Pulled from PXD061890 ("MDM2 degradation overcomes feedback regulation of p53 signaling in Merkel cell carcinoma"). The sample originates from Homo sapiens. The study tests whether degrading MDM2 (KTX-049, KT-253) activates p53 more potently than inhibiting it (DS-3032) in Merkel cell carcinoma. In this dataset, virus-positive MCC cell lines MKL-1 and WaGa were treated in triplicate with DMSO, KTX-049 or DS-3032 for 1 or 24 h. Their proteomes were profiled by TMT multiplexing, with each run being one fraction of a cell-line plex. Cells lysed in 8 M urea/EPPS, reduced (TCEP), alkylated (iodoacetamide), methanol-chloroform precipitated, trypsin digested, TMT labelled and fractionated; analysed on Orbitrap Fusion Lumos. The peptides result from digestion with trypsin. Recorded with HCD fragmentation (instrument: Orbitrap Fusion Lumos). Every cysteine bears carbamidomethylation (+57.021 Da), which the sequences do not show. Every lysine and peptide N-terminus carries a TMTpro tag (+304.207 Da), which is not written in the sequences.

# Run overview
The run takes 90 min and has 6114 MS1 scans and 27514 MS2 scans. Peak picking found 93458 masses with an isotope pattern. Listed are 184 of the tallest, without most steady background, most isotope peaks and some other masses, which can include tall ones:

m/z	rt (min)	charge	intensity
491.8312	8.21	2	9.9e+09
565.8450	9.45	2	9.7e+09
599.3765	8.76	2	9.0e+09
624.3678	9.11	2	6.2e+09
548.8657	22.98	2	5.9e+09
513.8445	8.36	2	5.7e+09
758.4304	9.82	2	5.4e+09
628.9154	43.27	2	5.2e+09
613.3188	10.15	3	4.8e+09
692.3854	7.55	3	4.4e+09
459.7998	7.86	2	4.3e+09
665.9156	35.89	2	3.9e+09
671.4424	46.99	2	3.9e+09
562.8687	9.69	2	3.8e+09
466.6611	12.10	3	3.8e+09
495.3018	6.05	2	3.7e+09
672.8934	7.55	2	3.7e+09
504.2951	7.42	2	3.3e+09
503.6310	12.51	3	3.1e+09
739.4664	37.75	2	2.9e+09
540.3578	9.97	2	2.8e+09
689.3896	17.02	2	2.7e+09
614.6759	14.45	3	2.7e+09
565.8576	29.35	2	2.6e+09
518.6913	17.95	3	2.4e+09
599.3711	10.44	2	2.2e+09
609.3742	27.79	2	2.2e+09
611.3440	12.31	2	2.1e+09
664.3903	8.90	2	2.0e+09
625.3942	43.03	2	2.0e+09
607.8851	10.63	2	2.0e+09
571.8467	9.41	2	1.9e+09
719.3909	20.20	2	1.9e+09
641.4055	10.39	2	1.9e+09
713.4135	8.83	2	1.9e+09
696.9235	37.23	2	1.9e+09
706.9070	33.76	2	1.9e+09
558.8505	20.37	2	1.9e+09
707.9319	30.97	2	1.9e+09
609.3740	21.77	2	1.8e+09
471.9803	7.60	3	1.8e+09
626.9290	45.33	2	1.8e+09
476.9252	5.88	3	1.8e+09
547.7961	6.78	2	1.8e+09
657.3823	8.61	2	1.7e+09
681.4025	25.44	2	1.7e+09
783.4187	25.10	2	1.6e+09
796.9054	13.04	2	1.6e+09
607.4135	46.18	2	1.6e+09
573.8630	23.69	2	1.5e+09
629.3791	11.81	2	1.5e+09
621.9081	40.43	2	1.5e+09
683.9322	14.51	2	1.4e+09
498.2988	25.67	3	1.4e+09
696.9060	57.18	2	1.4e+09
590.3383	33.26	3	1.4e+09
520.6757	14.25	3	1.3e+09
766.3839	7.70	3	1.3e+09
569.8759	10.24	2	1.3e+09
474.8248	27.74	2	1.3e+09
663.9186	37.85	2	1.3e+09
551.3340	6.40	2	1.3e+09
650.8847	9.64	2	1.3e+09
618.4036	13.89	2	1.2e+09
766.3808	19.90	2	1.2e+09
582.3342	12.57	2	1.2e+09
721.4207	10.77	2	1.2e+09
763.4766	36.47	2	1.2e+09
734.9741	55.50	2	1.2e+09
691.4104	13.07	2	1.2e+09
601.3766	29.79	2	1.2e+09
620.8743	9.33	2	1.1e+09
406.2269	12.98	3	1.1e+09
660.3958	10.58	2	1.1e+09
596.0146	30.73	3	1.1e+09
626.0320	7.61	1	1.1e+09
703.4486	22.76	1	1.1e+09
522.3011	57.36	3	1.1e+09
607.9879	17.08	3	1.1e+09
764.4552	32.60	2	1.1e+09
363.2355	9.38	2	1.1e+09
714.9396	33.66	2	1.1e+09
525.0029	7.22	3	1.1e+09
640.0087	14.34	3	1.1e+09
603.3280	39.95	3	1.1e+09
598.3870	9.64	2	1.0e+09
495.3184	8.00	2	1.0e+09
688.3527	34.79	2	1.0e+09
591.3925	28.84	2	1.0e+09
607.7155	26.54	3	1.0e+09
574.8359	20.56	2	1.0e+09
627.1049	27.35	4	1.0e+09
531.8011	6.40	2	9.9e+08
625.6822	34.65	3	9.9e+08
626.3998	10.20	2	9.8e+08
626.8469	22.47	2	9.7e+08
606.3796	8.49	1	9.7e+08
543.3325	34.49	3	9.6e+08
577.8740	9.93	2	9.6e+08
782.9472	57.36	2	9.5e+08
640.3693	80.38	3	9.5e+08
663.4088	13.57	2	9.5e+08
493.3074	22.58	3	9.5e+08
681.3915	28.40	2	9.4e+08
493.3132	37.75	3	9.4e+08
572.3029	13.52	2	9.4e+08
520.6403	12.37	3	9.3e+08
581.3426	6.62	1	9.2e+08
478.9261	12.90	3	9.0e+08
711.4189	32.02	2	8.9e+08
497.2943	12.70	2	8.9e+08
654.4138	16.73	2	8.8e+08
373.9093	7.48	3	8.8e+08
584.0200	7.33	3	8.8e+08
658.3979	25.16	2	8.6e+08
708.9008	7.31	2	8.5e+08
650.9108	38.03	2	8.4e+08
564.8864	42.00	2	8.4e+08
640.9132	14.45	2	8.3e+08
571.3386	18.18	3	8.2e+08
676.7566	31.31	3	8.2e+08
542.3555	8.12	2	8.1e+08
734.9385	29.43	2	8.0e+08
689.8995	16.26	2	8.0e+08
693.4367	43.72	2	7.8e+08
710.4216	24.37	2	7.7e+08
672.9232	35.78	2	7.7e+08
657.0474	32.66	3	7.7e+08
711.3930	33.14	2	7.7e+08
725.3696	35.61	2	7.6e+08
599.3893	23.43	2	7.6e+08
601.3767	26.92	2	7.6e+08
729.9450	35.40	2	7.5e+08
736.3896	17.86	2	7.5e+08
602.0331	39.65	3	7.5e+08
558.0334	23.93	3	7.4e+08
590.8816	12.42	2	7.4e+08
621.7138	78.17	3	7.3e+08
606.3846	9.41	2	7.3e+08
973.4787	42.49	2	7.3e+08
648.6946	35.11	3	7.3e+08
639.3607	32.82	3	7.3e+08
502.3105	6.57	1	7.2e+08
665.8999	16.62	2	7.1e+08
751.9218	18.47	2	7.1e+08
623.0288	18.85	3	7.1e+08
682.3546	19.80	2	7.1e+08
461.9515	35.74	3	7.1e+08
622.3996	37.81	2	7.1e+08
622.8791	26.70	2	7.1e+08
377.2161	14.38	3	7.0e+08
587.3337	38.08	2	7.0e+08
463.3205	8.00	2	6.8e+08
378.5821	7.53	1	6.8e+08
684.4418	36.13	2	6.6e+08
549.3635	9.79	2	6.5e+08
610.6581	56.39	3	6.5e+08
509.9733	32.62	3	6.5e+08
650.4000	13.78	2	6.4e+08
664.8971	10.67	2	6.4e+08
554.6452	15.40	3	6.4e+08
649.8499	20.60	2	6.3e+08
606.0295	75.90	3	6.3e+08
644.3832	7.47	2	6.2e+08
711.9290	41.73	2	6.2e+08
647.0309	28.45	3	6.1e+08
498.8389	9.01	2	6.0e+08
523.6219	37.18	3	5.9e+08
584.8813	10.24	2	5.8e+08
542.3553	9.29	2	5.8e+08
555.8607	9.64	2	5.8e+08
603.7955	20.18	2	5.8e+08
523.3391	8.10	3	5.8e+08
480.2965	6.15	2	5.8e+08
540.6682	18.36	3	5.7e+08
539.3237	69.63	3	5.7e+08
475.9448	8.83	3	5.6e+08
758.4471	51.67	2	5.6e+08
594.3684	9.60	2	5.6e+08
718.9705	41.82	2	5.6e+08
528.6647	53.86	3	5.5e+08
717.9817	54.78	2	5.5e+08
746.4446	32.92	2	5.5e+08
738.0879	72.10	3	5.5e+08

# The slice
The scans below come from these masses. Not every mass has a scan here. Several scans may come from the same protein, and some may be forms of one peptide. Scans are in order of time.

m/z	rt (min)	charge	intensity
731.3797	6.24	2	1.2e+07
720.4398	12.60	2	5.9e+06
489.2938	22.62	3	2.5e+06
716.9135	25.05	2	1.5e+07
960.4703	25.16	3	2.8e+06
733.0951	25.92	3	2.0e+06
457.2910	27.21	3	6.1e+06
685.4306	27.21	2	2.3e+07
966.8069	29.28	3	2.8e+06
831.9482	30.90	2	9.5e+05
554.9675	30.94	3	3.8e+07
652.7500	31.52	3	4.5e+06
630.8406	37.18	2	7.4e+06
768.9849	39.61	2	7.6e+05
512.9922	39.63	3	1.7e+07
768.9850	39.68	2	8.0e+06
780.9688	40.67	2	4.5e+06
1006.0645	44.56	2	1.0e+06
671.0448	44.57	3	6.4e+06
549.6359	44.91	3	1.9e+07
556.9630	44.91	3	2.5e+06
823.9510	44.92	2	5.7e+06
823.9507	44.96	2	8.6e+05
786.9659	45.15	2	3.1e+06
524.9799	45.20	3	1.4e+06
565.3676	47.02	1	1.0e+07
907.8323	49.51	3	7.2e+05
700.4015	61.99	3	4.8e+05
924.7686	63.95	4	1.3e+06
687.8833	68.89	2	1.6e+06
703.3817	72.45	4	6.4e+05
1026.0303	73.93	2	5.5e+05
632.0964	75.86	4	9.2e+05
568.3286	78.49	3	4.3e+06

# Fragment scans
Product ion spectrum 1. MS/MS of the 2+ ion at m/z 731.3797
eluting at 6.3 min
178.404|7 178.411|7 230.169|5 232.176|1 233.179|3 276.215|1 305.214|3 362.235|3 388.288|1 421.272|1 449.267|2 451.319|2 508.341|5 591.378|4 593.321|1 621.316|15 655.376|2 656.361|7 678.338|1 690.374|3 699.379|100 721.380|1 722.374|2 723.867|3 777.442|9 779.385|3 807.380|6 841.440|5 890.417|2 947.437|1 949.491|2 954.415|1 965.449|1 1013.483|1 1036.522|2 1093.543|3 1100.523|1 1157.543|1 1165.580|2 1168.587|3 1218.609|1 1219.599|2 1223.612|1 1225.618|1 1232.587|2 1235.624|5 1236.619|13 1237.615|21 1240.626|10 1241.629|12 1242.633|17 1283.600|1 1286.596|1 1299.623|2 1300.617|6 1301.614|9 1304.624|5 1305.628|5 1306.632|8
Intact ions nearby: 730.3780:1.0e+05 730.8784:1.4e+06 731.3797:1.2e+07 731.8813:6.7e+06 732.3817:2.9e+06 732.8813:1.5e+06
Peak assignments: prec-64(2+) at 699.379 | b_4 at 621.316 | y_5-64 at 777.442 | b_6 at 807.380 | y_5 at 841.440 | y_2 at 508.341 | y_3-64 at 591.378 | whole tag at 305.214 | a_6 at 779.385 | b_1 at 362.235 | y_1 at 451.319 | prec-18(2+) at 722.374 | b_7-64 at 890.417 | y_7-64 at 949.491 | y_3 at 655.376 | b_2 at 449.267 | y_8-64 at 1036.522 | b_5 at 678.338 | b_7 at 954.415 | a_4 at 593.321 | a_2 at 421.272 | b_8-64 at 947.437 | y_7 at 1013.483 | y_8 at 1100.523
ID: GSGDGEM(ox)GK
Certainty: probable

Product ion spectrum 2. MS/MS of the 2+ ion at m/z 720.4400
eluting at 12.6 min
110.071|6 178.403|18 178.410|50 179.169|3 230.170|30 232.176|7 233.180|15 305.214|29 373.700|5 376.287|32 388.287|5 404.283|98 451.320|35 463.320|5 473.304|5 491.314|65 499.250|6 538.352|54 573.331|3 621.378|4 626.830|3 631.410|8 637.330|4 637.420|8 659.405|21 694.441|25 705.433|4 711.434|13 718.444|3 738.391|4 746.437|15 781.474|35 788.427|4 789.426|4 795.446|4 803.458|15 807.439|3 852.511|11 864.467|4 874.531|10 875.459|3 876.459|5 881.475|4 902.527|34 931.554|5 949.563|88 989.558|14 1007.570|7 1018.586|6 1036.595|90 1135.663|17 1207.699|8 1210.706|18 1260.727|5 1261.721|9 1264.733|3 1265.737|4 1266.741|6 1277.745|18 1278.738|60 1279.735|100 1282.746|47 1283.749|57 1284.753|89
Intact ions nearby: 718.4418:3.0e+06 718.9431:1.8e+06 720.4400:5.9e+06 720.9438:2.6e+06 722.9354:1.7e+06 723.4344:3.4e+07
Peak assignments: b_1 at 404.283 | y_8 at 1036.595 | y_7 at 949.563 | b_2 at 491.314 | y_2 at 538.352 | y_1 at 451.320 | y_5 at 781.474 | b_7 at 902.527 | a_1 at 376.287 | whole tag at 305.214 | y_4 at 694.441 | b_4 at 659.405 | b_5 at 746.437 | b_6 at 803.458 | b_8 at 989.558 | prec-18(2+) at 711.434 | y_6 at 852.511 | a_7 at 874.531 | y_3 at 637.420 | a_4 at 631.410 | int PASGVS at 499.250 | y_8-18 at 1018.586 | b_2-18 at 473.304 | a_2 at 463.320 | y_7-18 at 931.554 | a_5 at 718.444
ID: VSPASGVSK
Certainty: secure

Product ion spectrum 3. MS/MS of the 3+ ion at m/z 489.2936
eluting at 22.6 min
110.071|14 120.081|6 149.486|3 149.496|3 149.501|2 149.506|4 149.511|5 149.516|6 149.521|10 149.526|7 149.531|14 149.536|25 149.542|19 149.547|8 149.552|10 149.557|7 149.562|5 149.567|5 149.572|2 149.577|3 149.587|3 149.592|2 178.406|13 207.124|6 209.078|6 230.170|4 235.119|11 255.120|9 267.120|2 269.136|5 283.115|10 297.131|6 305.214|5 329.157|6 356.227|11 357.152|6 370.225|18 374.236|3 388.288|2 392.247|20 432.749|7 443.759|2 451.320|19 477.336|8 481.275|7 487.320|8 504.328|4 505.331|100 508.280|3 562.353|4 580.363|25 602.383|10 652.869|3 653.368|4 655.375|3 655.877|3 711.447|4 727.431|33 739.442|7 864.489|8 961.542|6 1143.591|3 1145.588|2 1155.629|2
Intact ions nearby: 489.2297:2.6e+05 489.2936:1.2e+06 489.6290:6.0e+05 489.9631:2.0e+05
Peak assignments: b_2 at 505.331 | y_3 at 727.431 | y_2 at 580.363 | b_1 at 392.247 | y_1 at 451.320 | b_4(2+) at 370.225 | immonium H at 110.071 | int PH at 235.119 | b_3 at 602.383 | a_2 at 477.336 | y_4 at 864.489 | b_2-18 at 487.320 | b_4 at 739.442 | y_4(2+) at 432.749 | y_5(2+) at 481.275 | int PH-28 at 207.124 | immonium F at 120.081 | y_5 at 961.542 | whole tag at 305.214 | y_2-18 at 562.353 | a_4 at 711.447 | b_6(2+) at 508.280 | b_5(2+) at 443.759
ID: SLPHFEK
Certainty: secure

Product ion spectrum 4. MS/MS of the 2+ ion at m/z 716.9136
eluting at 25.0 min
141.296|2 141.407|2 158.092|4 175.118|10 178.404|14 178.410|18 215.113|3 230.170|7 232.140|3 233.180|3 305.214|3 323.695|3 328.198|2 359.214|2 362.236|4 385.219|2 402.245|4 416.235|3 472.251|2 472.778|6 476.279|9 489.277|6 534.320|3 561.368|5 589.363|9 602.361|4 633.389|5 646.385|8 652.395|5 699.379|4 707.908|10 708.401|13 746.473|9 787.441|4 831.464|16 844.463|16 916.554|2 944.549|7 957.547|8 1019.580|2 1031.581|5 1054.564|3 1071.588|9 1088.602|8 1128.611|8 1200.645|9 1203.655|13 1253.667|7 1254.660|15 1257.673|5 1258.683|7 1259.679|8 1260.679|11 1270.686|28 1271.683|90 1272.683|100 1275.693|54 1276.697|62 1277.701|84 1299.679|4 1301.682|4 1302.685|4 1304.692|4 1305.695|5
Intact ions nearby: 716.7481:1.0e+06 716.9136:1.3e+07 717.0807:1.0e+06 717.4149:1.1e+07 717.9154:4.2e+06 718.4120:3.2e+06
Peak assignments: b_6 at 831.464 | y_9 at 844.463 | prec-17(2+) at 708.401 | y_1 at 175.118 | prec-18(2+) at 707.908 | y_11 at 1071.588 | b_2 at 476.279 | b_3 at 589.363 | y_10 at 957.547 | b_4 at 646.385 | b_9 at 1088.602 | b_7 at 944.549 | y_5 at 489.277 | b_8 at 1031.581 | a_3 at 561.368 | y_6 at 602.361 | y_7-17 at 699.379 | y_4 at 402.245 | b_1 at 362.236 | y_1-17 at 158.092 | y_8 at 787.441 | y_11-17 at 1054.564 | y_2-17 at 215.113 | whole tag at 305.214 | y_2 at 232.140 | y_4-17 at 385.219 | y_5-17 at 472.251 | a_7 at 916.554 | y_3-17 at 328.198
ID: GNLGANLSGLGR
Certainty: secure
Likely also present: GATVLPANTPGNVGSGK (3+, m/z 716.75): b_3 at 534.320 | b_4 at 633.389 | y_4 at 652.395 | b_5 at 746.473 | y_8 at 1019.580

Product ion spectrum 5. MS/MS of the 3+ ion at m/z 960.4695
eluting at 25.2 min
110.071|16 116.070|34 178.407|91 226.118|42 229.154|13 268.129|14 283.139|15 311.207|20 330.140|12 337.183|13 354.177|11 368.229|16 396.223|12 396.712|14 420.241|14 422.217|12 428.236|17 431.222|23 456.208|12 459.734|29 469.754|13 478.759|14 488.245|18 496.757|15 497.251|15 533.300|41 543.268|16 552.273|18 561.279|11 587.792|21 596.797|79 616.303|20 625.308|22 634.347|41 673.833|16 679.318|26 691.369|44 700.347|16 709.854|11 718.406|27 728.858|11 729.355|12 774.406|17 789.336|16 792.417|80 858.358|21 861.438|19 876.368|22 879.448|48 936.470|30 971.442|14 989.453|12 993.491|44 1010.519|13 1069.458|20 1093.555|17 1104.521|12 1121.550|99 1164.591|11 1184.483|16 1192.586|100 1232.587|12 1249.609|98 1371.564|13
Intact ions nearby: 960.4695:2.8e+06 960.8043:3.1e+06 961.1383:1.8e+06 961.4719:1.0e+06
Peak assignments: b_11 at 1192.586 | b_10 at 1121.550 | b_12 at 1249.609 | b_6 at 792.417 | b_7 at 879.448 | b_9 at 993.491 | b_5 at 691.369 | int AGP at 226.118 | b_4 at 634.347 | b_3 at 533.300 | y_1 at 116.070 | b_8 at 936.470 | b_7-18 at 861.438 | a_10 at 1093.555 | b_6-18 at 774.406 | int GPAG at 283.139 | y_2 at 229.154 | b_12-17 at 1232.587 | y_11 at 1104.521 | y_10-18 at 989.453 | int GNTG at 330.140 | a_11 at 1164.591 | int QAGP at 354.177
ID: GGNTGTSGGQAGPAGLSTPSTSTSNNSLP
Certainty: probable

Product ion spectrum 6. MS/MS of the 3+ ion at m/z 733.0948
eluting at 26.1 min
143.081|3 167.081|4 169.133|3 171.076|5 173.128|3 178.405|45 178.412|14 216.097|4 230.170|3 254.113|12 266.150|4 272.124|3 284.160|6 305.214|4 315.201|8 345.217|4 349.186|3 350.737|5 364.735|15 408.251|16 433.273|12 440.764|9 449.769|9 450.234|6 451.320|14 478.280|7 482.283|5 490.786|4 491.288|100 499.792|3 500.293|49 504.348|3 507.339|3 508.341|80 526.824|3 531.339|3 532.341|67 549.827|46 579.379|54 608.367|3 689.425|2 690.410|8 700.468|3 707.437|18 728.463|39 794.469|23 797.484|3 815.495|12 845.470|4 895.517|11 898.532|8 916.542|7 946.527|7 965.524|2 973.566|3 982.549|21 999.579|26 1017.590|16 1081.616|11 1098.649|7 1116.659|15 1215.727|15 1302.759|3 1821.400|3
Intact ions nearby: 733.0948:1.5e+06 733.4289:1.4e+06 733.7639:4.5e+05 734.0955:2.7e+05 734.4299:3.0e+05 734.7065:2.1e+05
Peak assignments: y_2 at 508.341 | b_2 at 532.341 | y_3 at 579.379 | b_4 at 728.463 | b_7-18 at 999.579 | y_5 at 794.469 | y_7 at 982.549 | y_4 at 707.437 | b_7 at 1017.590 | b_9 at 1215.727 | b_8 at 1116.659 | y_1 at 451.320 | b_1 at 433.273 | b_5 at 815.495 | y_8 at 1081.616 | y_6 at 895.517 | b_6-18 at 898.532 | y_4-17 at 690.410 | b_8-18 at 1098.649 | b_6 at 916.542 | int PVS at 284.160 | int SQ at 216.097 | int PVS-18 at 266.150 | whole tag at 305.214 | a_2 at 504.348 | a_4 at 700.468 | b_5-18 at 797.484 | b_10 at 1302.759 | y_4-18 at 689.425 | y_7-17 at 965.524
ID: QVPVSTTVVSTSQAGK
Certainty: secure

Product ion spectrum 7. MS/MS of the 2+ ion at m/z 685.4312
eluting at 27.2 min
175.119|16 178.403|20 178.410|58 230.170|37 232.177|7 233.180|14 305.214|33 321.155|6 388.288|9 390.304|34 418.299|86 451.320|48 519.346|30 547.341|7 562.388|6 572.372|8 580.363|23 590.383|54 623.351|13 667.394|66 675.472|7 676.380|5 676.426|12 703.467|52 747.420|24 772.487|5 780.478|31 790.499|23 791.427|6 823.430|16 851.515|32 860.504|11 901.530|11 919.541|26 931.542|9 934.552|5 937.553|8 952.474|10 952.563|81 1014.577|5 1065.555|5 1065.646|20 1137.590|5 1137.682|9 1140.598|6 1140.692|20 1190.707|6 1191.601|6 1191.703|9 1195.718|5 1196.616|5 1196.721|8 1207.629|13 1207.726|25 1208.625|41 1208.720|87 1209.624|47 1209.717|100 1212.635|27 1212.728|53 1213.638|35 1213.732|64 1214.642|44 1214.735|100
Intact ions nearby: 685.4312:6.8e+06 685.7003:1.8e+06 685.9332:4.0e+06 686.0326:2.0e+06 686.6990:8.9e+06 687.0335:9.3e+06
Peak assignments: b_1 at 418.299 | y_6 at 952.563 | y_3 at 667.394 | b_3 at 590.383 | b_4 at 703.467 | y_1 at 451.320 | a_1 at 390.304 | whole tag at 305.214 | y_5 at 851.515 | y_4 at 780.478 | b_2 at 519.346 | b_6 at 919.541 | b_5 at 790.499 | y_2 at 580.363 | prec-18(2+) at 676.426 | b_6-18 at 901.530 | b_3-18 at 572.372 | a_4 at 675.472 | a_3 at 562.388 | b_5-18 at 772.487 | y_6-18 at 934.552
ID: ITALSEK
Certainty: secure
Likely also present: LEAEIATYR (2+, m/z 685.39): y_1 at 175.119 | b_2 at 547.341 | y_5 at 623.351 | b_4 at 747.420 | y_7 at 823.430 | b_5 at 860.504 | b_6 at 931.542 | y_8 at 952.474

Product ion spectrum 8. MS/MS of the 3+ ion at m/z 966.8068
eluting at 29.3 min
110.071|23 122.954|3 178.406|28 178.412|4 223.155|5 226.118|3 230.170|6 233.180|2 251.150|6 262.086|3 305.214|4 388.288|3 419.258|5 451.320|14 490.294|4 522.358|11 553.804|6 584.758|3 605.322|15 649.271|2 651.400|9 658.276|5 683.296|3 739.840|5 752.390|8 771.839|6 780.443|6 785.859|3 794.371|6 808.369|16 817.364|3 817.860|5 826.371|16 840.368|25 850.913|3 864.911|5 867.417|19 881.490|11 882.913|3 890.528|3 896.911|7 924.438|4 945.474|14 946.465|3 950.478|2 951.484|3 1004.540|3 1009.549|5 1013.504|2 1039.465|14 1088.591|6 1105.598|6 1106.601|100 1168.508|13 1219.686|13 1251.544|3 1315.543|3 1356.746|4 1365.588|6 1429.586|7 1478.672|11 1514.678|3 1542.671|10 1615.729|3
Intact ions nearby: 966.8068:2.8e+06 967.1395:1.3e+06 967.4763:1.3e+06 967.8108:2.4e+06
Peak assignments: y_7 at 1106.601 | b_12(2+) at 840.368 | immonium H at 110.071 | b_5 at 867.417 | b_3 at 605.322 | y_1 at 451.320 | b_7 at 1039.465 | prec-64(3+) at 945.474 | b_8 at 1168.508 | y_8 at 1219.686 | y_2 at 522.358 | y_5 at 881.490 | b_11-64 at 1478.672 | b_11 at 1542.671 | y_3 at 651.400 | b_4 at 752.390 | b_13(2+) at 896.911 | b_10 at 1429.586 | b_10-64 at 1365.588 | y_4 at 780.443 | y_7-18 at 1088.591 | y_7(2+) at 553.804 | int LH at 251.150 | int LH-28 at 223.155 | b_1 at 419.258 | y_6 at 1009.549 | y_9 at 1356.746 | b_6 at 924.438 | b_2 at 490.294 | whole tag at 305.214 | int M(ox)N at 262.086 | b_9-64 at 1251.544 | a_11 at 1514.678 | int PQ at 226.118 | b_9 at 1315.543 | b_12-64 at 1615.729
ID: NADFDGDEM(ox)NLHLPQTEEAK
Certainty: secure

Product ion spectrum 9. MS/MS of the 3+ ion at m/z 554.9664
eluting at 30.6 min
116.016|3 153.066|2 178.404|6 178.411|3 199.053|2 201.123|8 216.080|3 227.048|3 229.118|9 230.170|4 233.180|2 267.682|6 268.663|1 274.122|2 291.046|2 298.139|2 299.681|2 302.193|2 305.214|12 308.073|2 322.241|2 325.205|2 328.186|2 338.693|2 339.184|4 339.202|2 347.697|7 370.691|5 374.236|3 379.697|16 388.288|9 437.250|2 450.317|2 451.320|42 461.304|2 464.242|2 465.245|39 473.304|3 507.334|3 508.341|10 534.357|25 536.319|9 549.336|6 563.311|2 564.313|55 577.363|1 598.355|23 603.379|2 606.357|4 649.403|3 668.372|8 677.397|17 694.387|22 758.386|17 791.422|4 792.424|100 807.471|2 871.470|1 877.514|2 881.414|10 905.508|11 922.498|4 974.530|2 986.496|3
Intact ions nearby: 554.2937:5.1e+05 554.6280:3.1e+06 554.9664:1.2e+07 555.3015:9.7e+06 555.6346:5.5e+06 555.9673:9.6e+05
Peak assignments: b_4 at 792.424 | b_2 at 564.313 | y_1 at 451.320 | b_1 at 465.245 | y_2-64 at 534.357 | y_2 at 598.355 | y_3-64 at 694.387 | b_3 at 677.397 | y_3 at 758.386 | y_3(2+) at 379.697 | whole tag at 305.214 | b_5 at 905.508 | a_2 at 536.319 | int ID at 229.118 | int ID-28 at 201.123 | y_3-64(2+) at 347.697 | y_2-64(2+) at 267.682 | y_5-64 at 922.498 | a_3 at 649.403 | y_5 at 986.496 | a_5 at 877.514 | a_1 at 437.250 | y_4-64 at 807.471 | y_2(2+) at 299.681 | int IC at 274.122 | int CM(ox) at 308.073 | int VID at 328.186 | y_4 at 871.470
ID: CVIDICM(ox)K
Certainty: secure

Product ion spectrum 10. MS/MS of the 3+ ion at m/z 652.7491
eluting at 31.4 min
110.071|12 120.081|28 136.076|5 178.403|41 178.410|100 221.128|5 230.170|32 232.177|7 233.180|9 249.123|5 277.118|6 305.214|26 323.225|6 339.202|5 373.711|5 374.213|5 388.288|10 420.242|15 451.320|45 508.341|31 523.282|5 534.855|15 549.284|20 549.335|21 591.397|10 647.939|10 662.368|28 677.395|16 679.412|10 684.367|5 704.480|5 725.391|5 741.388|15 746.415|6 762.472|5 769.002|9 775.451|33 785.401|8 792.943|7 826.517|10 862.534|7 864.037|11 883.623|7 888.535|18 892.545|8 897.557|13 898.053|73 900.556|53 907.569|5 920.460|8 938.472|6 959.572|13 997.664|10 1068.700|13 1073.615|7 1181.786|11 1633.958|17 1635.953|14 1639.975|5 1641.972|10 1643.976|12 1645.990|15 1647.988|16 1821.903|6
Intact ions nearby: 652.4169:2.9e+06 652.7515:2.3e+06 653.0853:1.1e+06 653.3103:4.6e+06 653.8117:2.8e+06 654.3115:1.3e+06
Peak assignments: y_1 at 451.320 | b_4 at 775.451 | b_3 at 662.368 | whole tag at 305.214 | b_2 at 549.284 | b_5 at 888.535 | b_1 at 420.242 | y_4(2+) at 534.855 | y_4 at 1068.700 | b_6 at 959.572 | y_5 at 1181.786 | y_6(2+) at 647.939 | y_5(2+) at 591.397 | y_3 at 997.664 | y_8(2+) at 769.002 | y_2 at 883.623 | b_7 at 1073.615 | y_7(2+) at 704.480
ID: DEILLANKK
Certainty: secure

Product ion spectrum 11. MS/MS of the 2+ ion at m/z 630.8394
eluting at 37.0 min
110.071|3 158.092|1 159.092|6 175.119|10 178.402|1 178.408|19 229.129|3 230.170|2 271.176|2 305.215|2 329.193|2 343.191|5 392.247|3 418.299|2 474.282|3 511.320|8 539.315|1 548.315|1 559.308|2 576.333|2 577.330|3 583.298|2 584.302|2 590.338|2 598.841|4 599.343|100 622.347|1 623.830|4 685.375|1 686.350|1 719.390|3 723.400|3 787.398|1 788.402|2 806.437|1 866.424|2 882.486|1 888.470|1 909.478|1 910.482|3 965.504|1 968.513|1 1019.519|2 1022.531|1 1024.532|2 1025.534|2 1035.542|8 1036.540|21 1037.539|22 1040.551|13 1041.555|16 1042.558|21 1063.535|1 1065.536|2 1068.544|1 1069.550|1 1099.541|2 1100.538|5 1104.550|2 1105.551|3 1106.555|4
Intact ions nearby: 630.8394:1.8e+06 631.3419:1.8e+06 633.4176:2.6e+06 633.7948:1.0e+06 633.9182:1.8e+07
Peak assignments: y_1 at 175.119 | a_2 at 511.320 | immonium W at 159.092 | prec-64(2+) at 598.841 | b_4-64 at 723.400 | y_3 at 474.282 | b_1 at 392.247 | y_2-17 at 271.176 | whole tag at 305.215 | b_2 at 539.315 | b_4 at 787.398 | b_6-18 M+1 at 1069.550 | y_1-17 at 158.092 | b_5-64 at 909.478 | b_6-18 at 1068.544 | b_3 at 686.350
ID: SFM(ox)TWLR
Certainty: probable

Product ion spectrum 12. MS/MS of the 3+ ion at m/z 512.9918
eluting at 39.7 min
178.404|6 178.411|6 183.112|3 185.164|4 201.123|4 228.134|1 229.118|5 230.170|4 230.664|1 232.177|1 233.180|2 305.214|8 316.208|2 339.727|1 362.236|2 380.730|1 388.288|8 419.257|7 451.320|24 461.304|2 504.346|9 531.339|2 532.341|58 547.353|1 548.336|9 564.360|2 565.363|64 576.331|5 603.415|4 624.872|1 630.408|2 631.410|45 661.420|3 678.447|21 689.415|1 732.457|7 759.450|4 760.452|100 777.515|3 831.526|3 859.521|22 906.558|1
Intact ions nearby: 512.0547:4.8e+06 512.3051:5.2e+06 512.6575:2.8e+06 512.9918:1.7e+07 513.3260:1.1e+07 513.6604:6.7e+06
Peak assignments: b_5 at 760.452 | y_2 at 565.363 | b_3 at 532.341 | b_4 at 631.410 | y_1 at 451.320 | b_6 at 859.521 | y_3 at 678.447 | a_3 at 504.346 | y_2-17 at 548.336 | whole tag at 305.214 | b_2 at 419.257 | a_5 at 732.457 | int VE at 229.118 | int VE-28 at 201.123 | a_4 at 603.415 | a_6 at 831.526 | y_4 at 777.515 | y_3-17 at 661.420 | b_1 at 362.236 | y_2-18 at 547.353 | int IN at 228.134 | y_5 at 906.558 | y_3(2+) at 339.727
ID: GGLVEVINK
Certainty: secure

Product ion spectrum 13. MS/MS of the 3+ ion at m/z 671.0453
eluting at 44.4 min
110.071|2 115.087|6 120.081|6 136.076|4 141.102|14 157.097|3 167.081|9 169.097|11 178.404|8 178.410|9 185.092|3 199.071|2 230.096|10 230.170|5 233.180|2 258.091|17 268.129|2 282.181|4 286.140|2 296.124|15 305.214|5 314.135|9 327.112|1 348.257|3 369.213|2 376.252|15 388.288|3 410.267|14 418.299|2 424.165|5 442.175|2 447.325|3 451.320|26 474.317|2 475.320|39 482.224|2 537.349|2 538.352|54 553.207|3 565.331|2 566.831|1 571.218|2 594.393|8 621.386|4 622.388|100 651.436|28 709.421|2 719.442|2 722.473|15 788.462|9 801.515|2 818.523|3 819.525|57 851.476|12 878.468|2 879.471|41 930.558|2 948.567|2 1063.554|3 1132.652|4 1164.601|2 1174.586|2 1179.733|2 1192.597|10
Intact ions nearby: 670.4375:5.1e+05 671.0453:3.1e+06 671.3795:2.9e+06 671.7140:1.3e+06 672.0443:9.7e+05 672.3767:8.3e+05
Peak assignments: b_3 at 622.388 | y_5 at 819.525 | y_2 at 538.352 | b_5 at 879.471 | b_2 at 475.320 | y_3 at 651.436 | y_1 at 451.320 | int PC at 258.091 | b_1 at 376.252 | int PSE-18 at 296.124 | y_4 at 722.473 | int PA-28 at 141.102 | y_5(2+) at 410.267 | a_5 at 851.476 | int PA at 169.097 | b_8 at 1192.597 | int PC-28 at 230.096 | int PS-18 at 167.081 | int PSE at 314.135 | a_3 at 594.393 | immonium F at 120.081 | whole tag at 305.214 | y_8 at 1132.652 | int PAL at 282.181 | a_2 at 447.325 | int PS at 185.092 | int PS-28 at 157.097 | a_1 at 348.257 | b_7 at 1063.554 | a_8 at 1164.601 | b_4 at 719.442 | y_6-18 at 930.558 | int PCPSE at 571.218 | y_6 at 948.567 | y_5-18 at 801.515 | b_8-18 at 1174.586 | int PALS at 369.213 | int PSEPA at 482.224 | int PCPS at 442.175 | y_8(2+) at 566.831
ID: AVFPCPSEPALSK
Certainty: secure

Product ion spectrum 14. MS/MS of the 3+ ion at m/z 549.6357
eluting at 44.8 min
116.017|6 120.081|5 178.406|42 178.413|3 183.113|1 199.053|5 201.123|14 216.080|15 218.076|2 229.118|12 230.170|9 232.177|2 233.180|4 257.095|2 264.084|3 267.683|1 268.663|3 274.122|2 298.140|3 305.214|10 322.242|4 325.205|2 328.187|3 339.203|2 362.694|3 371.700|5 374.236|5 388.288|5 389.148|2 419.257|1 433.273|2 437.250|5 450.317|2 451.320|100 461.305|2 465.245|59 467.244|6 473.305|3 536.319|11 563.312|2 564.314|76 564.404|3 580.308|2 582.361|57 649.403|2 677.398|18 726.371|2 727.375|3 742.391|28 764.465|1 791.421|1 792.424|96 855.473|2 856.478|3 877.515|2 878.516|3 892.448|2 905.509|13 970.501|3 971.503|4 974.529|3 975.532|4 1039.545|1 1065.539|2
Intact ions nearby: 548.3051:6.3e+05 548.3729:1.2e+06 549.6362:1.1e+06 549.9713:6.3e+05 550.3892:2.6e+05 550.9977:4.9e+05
Relative to scan 9, this peptide measures about 15.99 Da lighter. Recurring here: that scan's b_1, b_2, b_3, b_4, b_5 and y_1. Shifted by that mass, divided by the ion's charge: scan 9's y_2 to 582.361, y_3 to 742.391, y_3(2+) to 371.700, y_4 to 855.473, y_5 to 970.501.
Peak assignments: y_1 at 451.320 | b_4 at 792.424 | b_2 at 564.314 | b_1 at 465.245 | y_2 at 582.361 | y_3 at 742.391 | b_3 at 677.398 | int ID-28 at 201.123 | b_5 at 905.509 | int ID at 229.118 | a_2 at 536.319 | whole tag at 305.214 | a_1 at 437.250 | y_3(2+) at 371.700 | y_5 at 970.501 | int VID at 328.187 | a_3 at 649.403 | int IC at 274.122 | a_5 at 877.515 | y_4 at 855.473 | b_6 at 1065.539 | int DIC at 389.148
ID: CVIDICMK
Certainty: secure

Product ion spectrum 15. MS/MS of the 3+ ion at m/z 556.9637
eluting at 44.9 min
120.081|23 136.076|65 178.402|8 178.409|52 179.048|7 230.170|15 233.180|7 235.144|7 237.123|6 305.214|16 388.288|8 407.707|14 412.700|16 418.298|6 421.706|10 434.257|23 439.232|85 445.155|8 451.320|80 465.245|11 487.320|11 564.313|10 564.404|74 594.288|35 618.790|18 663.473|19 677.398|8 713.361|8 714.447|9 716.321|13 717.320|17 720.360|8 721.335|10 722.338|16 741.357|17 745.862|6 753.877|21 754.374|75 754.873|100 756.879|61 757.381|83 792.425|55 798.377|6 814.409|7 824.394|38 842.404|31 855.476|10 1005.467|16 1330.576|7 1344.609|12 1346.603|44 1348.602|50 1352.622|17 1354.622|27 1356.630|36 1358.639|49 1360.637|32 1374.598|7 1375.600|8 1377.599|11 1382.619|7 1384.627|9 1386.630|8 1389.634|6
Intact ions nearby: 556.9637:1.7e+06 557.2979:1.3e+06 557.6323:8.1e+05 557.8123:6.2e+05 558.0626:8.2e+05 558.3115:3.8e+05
Peak assignments: y_1 at 451.320 | whole tag at 305.214 | b_1 at 465.245 | y_4 at 855.476 | b_2 at 564.313 | b_3 at 677.398 | b_4 at 814.409
ID: CVIDICMK plus a sodium ion in place of a proton (+21.982 Da), site not determined
Certainty: uncertain

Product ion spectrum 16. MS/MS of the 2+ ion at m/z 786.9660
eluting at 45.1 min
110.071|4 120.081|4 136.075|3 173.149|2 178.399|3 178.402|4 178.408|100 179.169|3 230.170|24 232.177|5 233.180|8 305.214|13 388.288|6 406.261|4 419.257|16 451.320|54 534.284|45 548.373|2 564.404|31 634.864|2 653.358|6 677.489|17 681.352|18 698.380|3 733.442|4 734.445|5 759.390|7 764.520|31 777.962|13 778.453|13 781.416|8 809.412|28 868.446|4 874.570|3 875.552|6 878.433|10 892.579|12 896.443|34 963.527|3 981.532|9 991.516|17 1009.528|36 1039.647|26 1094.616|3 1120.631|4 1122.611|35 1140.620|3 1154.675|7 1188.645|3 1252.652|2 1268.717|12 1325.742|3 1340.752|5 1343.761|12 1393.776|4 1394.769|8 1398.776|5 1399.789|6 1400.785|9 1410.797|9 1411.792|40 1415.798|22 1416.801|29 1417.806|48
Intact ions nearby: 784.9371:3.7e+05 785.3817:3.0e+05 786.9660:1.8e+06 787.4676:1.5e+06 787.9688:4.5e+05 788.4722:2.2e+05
Peak assignments: y_1 at 451.320 | b_2 at 534.284 | b_6 at 1009.528 | b_7 at 1122.611 | b_5 at 896.443 | y_2 at 564.404 | y_4 at 764.520 | b_4 at 809.412 | y_6 at 1039.647 | b_3 at 681.352 | b_6-18 at 991.516 | y_3 at 677.489 | b_1 at 419.257 | prec-17(2+) at 778.453 | whole tag at 305.214 | prec-18(2+) at 777.962 | y_5 at 892.579 | b_5-18 at 878.433 | a_6 at 981.532 | a_4 at 781.416 | y_7 at 1154.675 | y_5-17 at 875.552 | a_3 at 653.358 | a_5 at 868.446 | immonium F at 120.081 | a_7 at 1094.616 | y_5-18 at 874.570
ID: NDFQSLLK
Certainty: secure

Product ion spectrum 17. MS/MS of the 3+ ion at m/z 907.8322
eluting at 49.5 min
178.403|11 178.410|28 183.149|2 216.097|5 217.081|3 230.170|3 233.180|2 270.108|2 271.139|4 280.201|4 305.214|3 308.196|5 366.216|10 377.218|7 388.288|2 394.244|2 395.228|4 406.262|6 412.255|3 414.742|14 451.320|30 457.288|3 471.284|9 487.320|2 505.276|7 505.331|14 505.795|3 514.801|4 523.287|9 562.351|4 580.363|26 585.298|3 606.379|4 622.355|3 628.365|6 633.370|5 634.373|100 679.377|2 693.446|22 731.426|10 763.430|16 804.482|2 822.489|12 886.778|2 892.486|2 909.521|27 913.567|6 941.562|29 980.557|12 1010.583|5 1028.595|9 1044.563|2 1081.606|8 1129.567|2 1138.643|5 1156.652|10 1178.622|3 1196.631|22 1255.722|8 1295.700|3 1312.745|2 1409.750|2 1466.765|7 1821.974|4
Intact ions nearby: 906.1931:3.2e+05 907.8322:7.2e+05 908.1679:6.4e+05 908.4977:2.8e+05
Peak assignments: b_3 at 634.373 | y_1 at 451.320 | b_6 at 941.562 | y_5 at 909.521 | y_2 at 580.363 | y_3 at 693.446 | y_8 at 1196.631 | b_2 at 505.331 | y_6 at 980.557 | y_4 at 822.489 | b_8 at 1156.652 | b_4 at 731.426 | int PPISQ at 523.287 | b_7 at 1028.595 | b_9 at 1255.722 | y_7 at 1081.606 | y_11 at 1466.765 | b_1 at 406.262 | a_6 at 913.567 | int PPI at 308.196 | b_7-18 at 1010.583 | b_8-18 at 1138.643 | int SQ at 216.097 | int VGN at 271.139 | a_3 at 606.379 | int PPIS at 395.228 | y_2-18 at 562.351 | whole tag at 305.214 | y_8-18 at 1178.622 | int PPISQV at 622.355 | y_9 at 1295.700 | int DT at 217.081 | b_2-18 at 487.320 | b_10 at 1312.745 | y_4-18 at 804.482 | y_17(2+) at 1044.563 | y_10 at 1409.750 | y_5-17 at 892.486
ID: TVEPPISQVGNVDTASELEK
Certainty: secure

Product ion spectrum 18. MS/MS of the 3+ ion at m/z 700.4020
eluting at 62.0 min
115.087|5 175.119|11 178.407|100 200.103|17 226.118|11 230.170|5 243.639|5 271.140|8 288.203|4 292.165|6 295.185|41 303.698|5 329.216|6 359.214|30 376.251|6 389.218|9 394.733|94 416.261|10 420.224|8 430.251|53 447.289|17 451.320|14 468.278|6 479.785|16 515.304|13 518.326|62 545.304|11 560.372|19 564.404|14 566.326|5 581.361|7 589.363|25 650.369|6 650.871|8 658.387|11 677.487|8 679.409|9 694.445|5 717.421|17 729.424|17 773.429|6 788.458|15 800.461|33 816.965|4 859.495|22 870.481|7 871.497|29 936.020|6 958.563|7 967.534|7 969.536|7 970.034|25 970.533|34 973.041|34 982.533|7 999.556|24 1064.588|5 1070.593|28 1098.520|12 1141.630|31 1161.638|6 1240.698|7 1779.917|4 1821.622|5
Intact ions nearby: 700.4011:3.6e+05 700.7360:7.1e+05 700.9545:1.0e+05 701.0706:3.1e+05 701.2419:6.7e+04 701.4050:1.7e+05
Peak assignments: b_3 at 518.326 | y_7 at 800.461 | y_11 at 1141.630 | y_8 at 871.497 | y_10 at 1070.593 | b_4 at 589.363 | y_9 at 999.556 | b_7 at 859.495 | b_2 at 447.289 | y_6 at 729.424 | b_5 at 717.421 | b_6 at 788.458 | y_4 at 545.304 | y_1 at 175.119 | y_5 at 658.387 | y_3 at 416.261 | int AAQ at 271.140 | y_12 at 1240.698 | y_9-17 at 982.533 | b_8 at 958.563 | b_1 at 376.251 | y_2 at 288.203
ID: AAAAQAAVAAQAAALEQLR
Certainty: secure

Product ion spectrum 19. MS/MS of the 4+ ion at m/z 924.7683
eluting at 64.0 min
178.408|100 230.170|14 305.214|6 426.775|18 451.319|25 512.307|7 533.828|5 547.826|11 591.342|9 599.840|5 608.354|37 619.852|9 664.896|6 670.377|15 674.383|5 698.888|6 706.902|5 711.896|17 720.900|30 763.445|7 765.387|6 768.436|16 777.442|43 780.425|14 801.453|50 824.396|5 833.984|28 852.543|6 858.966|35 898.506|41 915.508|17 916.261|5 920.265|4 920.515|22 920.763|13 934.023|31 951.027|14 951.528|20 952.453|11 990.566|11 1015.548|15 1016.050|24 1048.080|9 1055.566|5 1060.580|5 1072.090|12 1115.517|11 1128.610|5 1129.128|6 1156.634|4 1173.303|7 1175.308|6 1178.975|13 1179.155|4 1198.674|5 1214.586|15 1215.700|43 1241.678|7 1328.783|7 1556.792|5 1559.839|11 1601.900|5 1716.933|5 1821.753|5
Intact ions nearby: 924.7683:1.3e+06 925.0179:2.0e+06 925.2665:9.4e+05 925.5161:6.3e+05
Peak assignments: y_11(2+) at 801.453 | y_8 at 1215.700 | b_10(2+) at 777.442 | b_12(2+) at 898.506 | y_8(2+) at 608.354 | y_12(2+) at 858.966 | b_13(2+) at 934.023 | b_9(2+) at 720.900 | b_11(2+) at 833.984 | y_1 at 451.319 | y_15(2+) M+1 at 1016.050 | prec-17(4+) at 920.515 | y_14(2+) M+1 at 951.528 | b_2(2+) at 426.775 | b_9-18(2+) at 711.896 | y_13(2+) at 915.508 | b_10-18(2+) at 768.436 | y_15(2+) at 1015.548 | b_8(2+) at 670.377 | y_14(2+) at 951.027 | prec-17(4+) M+1 at 920.763 | y_16(2+) at 1072.090 | b_5(2+) at 547.826 | b_14(2+) at 990.566 | b_6(2+) at 591.342 | b_15(2+) at 1048.080 | b_7(2+) at 619.852 | b_4(2+) at 512.307 | y_9 at 1328.783 | y_9(2+) at 664.896 | whole tag at 305.214 | b_2 at 852.543 | y_8-17 at 1198.674 | y_8-17(2+) at 599.840 | y_12 at 1716.933 | y_11 at 1601.900 | y_18(2+) at 1179.155 | prec-18(4+) at 920.265
ID: KDGNASGTTLLEALDCILPPTRPTDK
Certainty: secure

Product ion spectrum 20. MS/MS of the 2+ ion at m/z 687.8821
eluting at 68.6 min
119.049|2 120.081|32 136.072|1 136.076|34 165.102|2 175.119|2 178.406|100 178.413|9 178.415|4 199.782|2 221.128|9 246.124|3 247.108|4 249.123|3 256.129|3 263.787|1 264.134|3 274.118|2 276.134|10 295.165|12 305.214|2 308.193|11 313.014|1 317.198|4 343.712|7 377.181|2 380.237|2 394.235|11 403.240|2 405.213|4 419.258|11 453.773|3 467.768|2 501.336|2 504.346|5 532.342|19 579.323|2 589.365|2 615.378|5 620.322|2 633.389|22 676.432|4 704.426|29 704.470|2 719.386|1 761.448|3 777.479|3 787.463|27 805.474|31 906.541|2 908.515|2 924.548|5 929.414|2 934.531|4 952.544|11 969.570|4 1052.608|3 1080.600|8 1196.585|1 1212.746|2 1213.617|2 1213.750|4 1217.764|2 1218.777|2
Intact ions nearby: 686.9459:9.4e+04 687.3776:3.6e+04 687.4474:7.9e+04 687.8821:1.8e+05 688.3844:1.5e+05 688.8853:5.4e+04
Peak assignments: immonium Y at 136.076 | immonium F at 120.081 | b_5 at 805.474 | b_4 at 704.426 | b_5-18 at 787.463 | b_3 at 633.389 | b_2 at 532.342 | y_2 at 295.165 | b_6 at 952.544 | b_1 at 419.258 | int FQ at 276.134 | int TF-28 at 221.128 | b_7 at 1080.600 | b_3-18 at 615.378 | a_6 at 924.548 | a_2 at 504.346 | y_3-18 at 405.213 | b_6-18 at 934.531 | a_4 at 676.432 | int TF at 249.123 | a_5 at 777.479 | a_7 at 1052.608 | int TFQ at 377.181 | whole tag at 305.214
ID: NITATFQYL
Certainty: secure

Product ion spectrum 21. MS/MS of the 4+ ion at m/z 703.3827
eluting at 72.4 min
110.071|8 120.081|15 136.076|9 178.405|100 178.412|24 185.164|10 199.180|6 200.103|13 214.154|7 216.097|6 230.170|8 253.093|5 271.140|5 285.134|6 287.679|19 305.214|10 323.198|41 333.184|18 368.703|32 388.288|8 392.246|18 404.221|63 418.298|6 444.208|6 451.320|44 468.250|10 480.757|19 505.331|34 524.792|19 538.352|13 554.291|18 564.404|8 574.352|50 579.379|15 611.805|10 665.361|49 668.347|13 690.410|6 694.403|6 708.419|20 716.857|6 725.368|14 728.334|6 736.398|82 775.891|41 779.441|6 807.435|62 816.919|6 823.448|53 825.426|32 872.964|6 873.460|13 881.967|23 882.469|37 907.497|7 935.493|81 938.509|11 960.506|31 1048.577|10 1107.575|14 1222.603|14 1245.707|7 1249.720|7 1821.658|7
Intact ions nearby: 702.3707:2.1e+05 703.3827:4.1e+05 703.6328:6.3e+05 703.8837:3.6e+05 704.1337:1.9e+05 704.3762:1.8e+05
Peak assignments: b_4 at 736.398 | b_6 at 935.493 | b_5 at 807.435 | y_4 at 823.448 | b_3 at 665.361 | y_1 at 451.320 | y_10(2+) at 775.891 | y_12(2+) M+1 at 882.469 | b_2 at 505.331 | y_11(2+) at 825.426 | y_5 at 960.506 | y_12(2+) at 881.967 | y_3 at 708.419 | y_5(2+) at 480.757 | y_6(2+) at 554.291 | b_1 at 392.246 | y_2 at 579.379 | immonium F at 120.081 | y_6 at 1107.575 | y_7 at 1222.603 | y_9(2+) at 725.368 | y_8(2+) at 668.347 | int AQ at 200.103 | y_12-17(2+) at 873.460 | y_13(2+) at 938.509 | b_7 at 1048.577 | y_7(2+) at 611.805 | whole tag at 305.214 | immonium H at 110.071 | a_6 at 907.497 | a_5 at 779.441 | int TN at 216.097 | y_3-18 at 690.410 | int TNLD at 444.208 | y_11-17(2+) at 816.919 | y_12-18(2+) at 872.964 | int FH at 285.134 | y_9-17(2+) at 716.857 | int AAQ at 271.140 | int HD at 253.093
ID: SICAAQILVTNLDFHDEQK
Certainty: secure

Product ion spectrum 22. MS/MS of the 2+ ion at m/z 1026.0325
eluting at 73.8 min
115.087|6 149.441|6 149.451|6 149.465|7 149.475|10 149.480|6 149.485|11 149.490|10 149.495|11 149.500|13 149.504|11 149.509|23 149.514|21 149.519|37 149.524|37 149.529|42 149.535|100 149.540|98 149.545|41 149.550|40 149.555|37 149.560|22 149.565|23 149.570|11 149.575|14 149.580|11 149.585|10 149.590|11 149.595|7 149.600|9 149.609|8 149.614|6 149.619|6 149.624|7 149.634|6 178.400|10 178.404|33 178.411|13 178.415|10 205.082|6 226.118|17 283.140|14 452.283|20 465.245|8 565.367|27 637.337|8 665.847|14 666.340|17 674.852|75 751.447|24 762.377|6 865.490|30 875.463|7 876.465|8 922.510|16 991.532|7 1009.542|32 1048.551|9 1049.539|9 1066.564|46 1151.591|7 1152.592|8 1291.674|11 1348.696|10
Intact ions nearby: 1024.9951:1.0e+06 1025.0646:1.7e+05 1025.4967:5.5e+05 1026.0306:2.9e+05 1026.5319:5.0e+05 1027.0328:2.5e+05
Peak assignments: b_7 at 1066.564 | b_6 at 1009.542 | b_4 at 865.490 | b_2 at 565.367 | b_3 at 751.447 | b_1 at 452.283 | b_5 at 922.510 | int GPQ at 283.140 | b_9 at 1291.674 | b_10 at 1348.696 | b_7-18 at 1048.551 | b_7-17 at 1049.539 | b_6-18 at 991.532 | y_2 at 205.082
ID: FLWNGSGPQGLATAAADA
Certainty: secure

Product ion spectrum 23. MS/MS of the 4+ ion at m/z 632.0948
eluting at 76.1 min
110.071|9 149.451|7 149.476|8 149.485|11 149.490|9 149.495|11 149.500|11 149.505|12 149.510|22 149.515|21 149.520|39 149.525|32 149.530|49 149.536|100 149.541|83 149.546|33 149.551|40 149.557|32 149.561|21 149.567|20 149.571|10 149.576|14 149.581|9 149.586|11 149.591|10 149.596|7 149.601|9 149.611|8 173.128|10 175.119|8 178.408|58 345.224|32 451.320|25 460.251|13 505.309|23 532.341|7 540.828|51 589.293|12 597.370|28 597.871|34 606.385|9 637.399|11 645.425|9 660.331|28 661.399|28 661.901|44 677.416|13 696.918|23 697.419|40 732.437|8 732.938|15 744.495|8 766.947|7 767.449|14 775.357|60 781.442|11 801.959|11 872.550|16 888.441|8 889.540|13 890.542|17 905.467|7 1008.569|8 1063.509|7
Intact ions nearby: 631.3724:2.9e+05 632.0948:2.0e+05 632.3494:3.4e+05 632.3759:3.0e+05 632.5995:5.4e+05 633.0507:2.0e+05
Peak assignments: y_7 at 775.357 | b_7(2+) at 540.828 | b_9(2+) M+1 at 661.901 | b_8(2+) M+1 at 597.871 | y_3 at 345.224 | y_6 at 660.331 | b_8(2+) at 597.370 | b_9(2+) at 661.399 | b_10(2+) at 696.918 | b_6(2+) at 505.309 | b_5 at 872.550 | y_4 at 460.251 | y_5 at 589.293 | immonium H at 110.071 | b_3 at 645.425 | y_1 at 175.119 | b_11(2+) at 732.437 | y_8 at 888.441 | b_4 at 744.495 | b_2 at 532.341 | b_12-18(2+) at 766.947
ID: VQLVQHAIQAASSIDAEDGLR
Certainty: secure

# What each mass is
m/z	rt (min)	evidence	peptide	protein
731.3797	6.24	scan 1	GSGDGEM(ox)GK	GMDS
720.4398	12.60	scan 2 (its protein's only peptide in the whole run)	VSPASGVSK	TTF2 (rests on one peptide)
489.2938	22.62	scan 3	SLPHFEK	POLR3A
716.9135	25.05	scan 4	GNLGANLSGLGR	NFRKB
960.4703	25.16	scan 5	GGNTGTSGGQAGPAGLSTPSTSTSNNSLP	ARID3A
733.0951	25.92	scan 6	QVPVSTTVVSTSQAGK	NFRKB
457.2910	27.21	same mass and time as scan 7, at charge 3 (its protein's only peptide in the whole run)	ITALSEK	PHF21A (rests on one peptide)
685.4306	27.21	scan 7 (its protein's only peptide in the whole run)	ITALSEK	PHF21A (rests on one peptide)
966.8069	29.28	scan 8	NADFDGDEM(ox)NLHLPQTEEAK	POLR3A
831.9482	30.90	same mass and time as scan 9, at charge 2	CVIDICM(ox)K	EIF3D
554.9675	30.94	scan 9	CVIDICM(ox)K	EIF3D
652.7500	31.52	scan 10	DEILLANKK	ALDH18A1
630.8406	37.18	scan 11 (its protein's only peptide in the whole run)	SFM(ox)TWLR	MED27 (rests on one peptide)
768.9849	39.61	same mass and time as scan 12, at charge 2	GGLVEVINK	ARID3A
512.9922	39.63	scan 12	GGLVEVINK	ARID3A
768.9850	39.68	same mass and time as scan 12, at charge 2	GGLVEVINK	ARID3A
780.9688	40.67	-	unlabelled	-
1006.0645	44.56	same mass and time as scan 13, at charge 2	AVFPCPSEPALSK	POLR3A
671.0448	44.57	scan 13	AVFPCPSEPALSK	POLR3A
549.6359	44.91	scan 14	CVIDICMK	EIF3D
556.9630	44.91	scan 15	CVIDICMK + a sodium ion in place of a proton (+21.982 Da) (site open) (only a guess)	EIF3D, if the peptide is right
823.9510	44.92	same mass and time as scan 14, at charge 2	CVIDICMK	EIF3D
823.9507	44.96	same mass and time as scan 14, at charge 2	CVIDICMK	EIF3D
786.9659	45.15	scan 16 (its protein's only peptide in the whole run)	NDFQSLLK	BACH1 (rests on one peptide)
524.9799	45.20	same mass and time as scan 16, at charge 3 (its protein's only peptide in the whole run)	NDFQSLLK	BACH1 (rests on one peptide)
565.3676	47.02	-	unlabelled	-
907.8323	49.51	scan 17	TVEPPISQVGNVDTASELEK	SCAF4
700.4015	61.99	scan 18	AAAAQAAVAAQAAALEQLR	ARID3A
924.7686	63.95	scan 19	KDGNASGTTLLEALDCILPPTRPTDK	EEF1A1 (or a close relative)
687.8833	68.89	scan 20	NITATFQYL	SCAF4
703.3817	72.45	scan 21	SICAAQILVTNLDFHDEQK	ALDH18A1
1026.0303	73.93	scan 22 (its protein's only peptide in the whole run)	FLWNGSGPQGLATAAADA	ETV3 (rests on one peptide)
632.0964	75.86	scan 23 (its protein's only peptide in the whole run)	VQLVQHAIQAASSIDAEDGLR	EDEM3 (rests on one peptide)
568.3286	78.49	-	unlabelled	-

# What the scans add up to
- Scans 3, 8 and 13: 3 peptides of DNA-directed RNA polymerase III subunit RPC1 (POLR3A, O14802). These scans cover residues 497-516, 817-823 and 930-942 of its 1390 residues.
- Scans 4 and 6: 2 peptides of Nuclear factor related to kappa-B-binding protein (NFRKB, Q6P4R8). These scans cover residues 1164-1179 and 1208-1219 of its 1299 residues.
- Scans 5, 12 and 18: 3 peptides of AT-rich interactive domain-containing protein 3A (ARID3A, Q99856). These scans cover residues 283-291, 432-450 and 565-593 of its 593 residues.
- Scans 10 and 21: 2 peptides of Delta-1-pyrroline-5-carboxylate synthase (ALDH18A1, P54886). These scans cover residues 181-199 and 401-409 of its 795 residues.
- Scans 17 and 20: 2 peptides of SR-related and CTD-associated factor 4 (SCAF4, O95104). These scans cover residues 91-99 and 1092-1111 of its 1147 residues.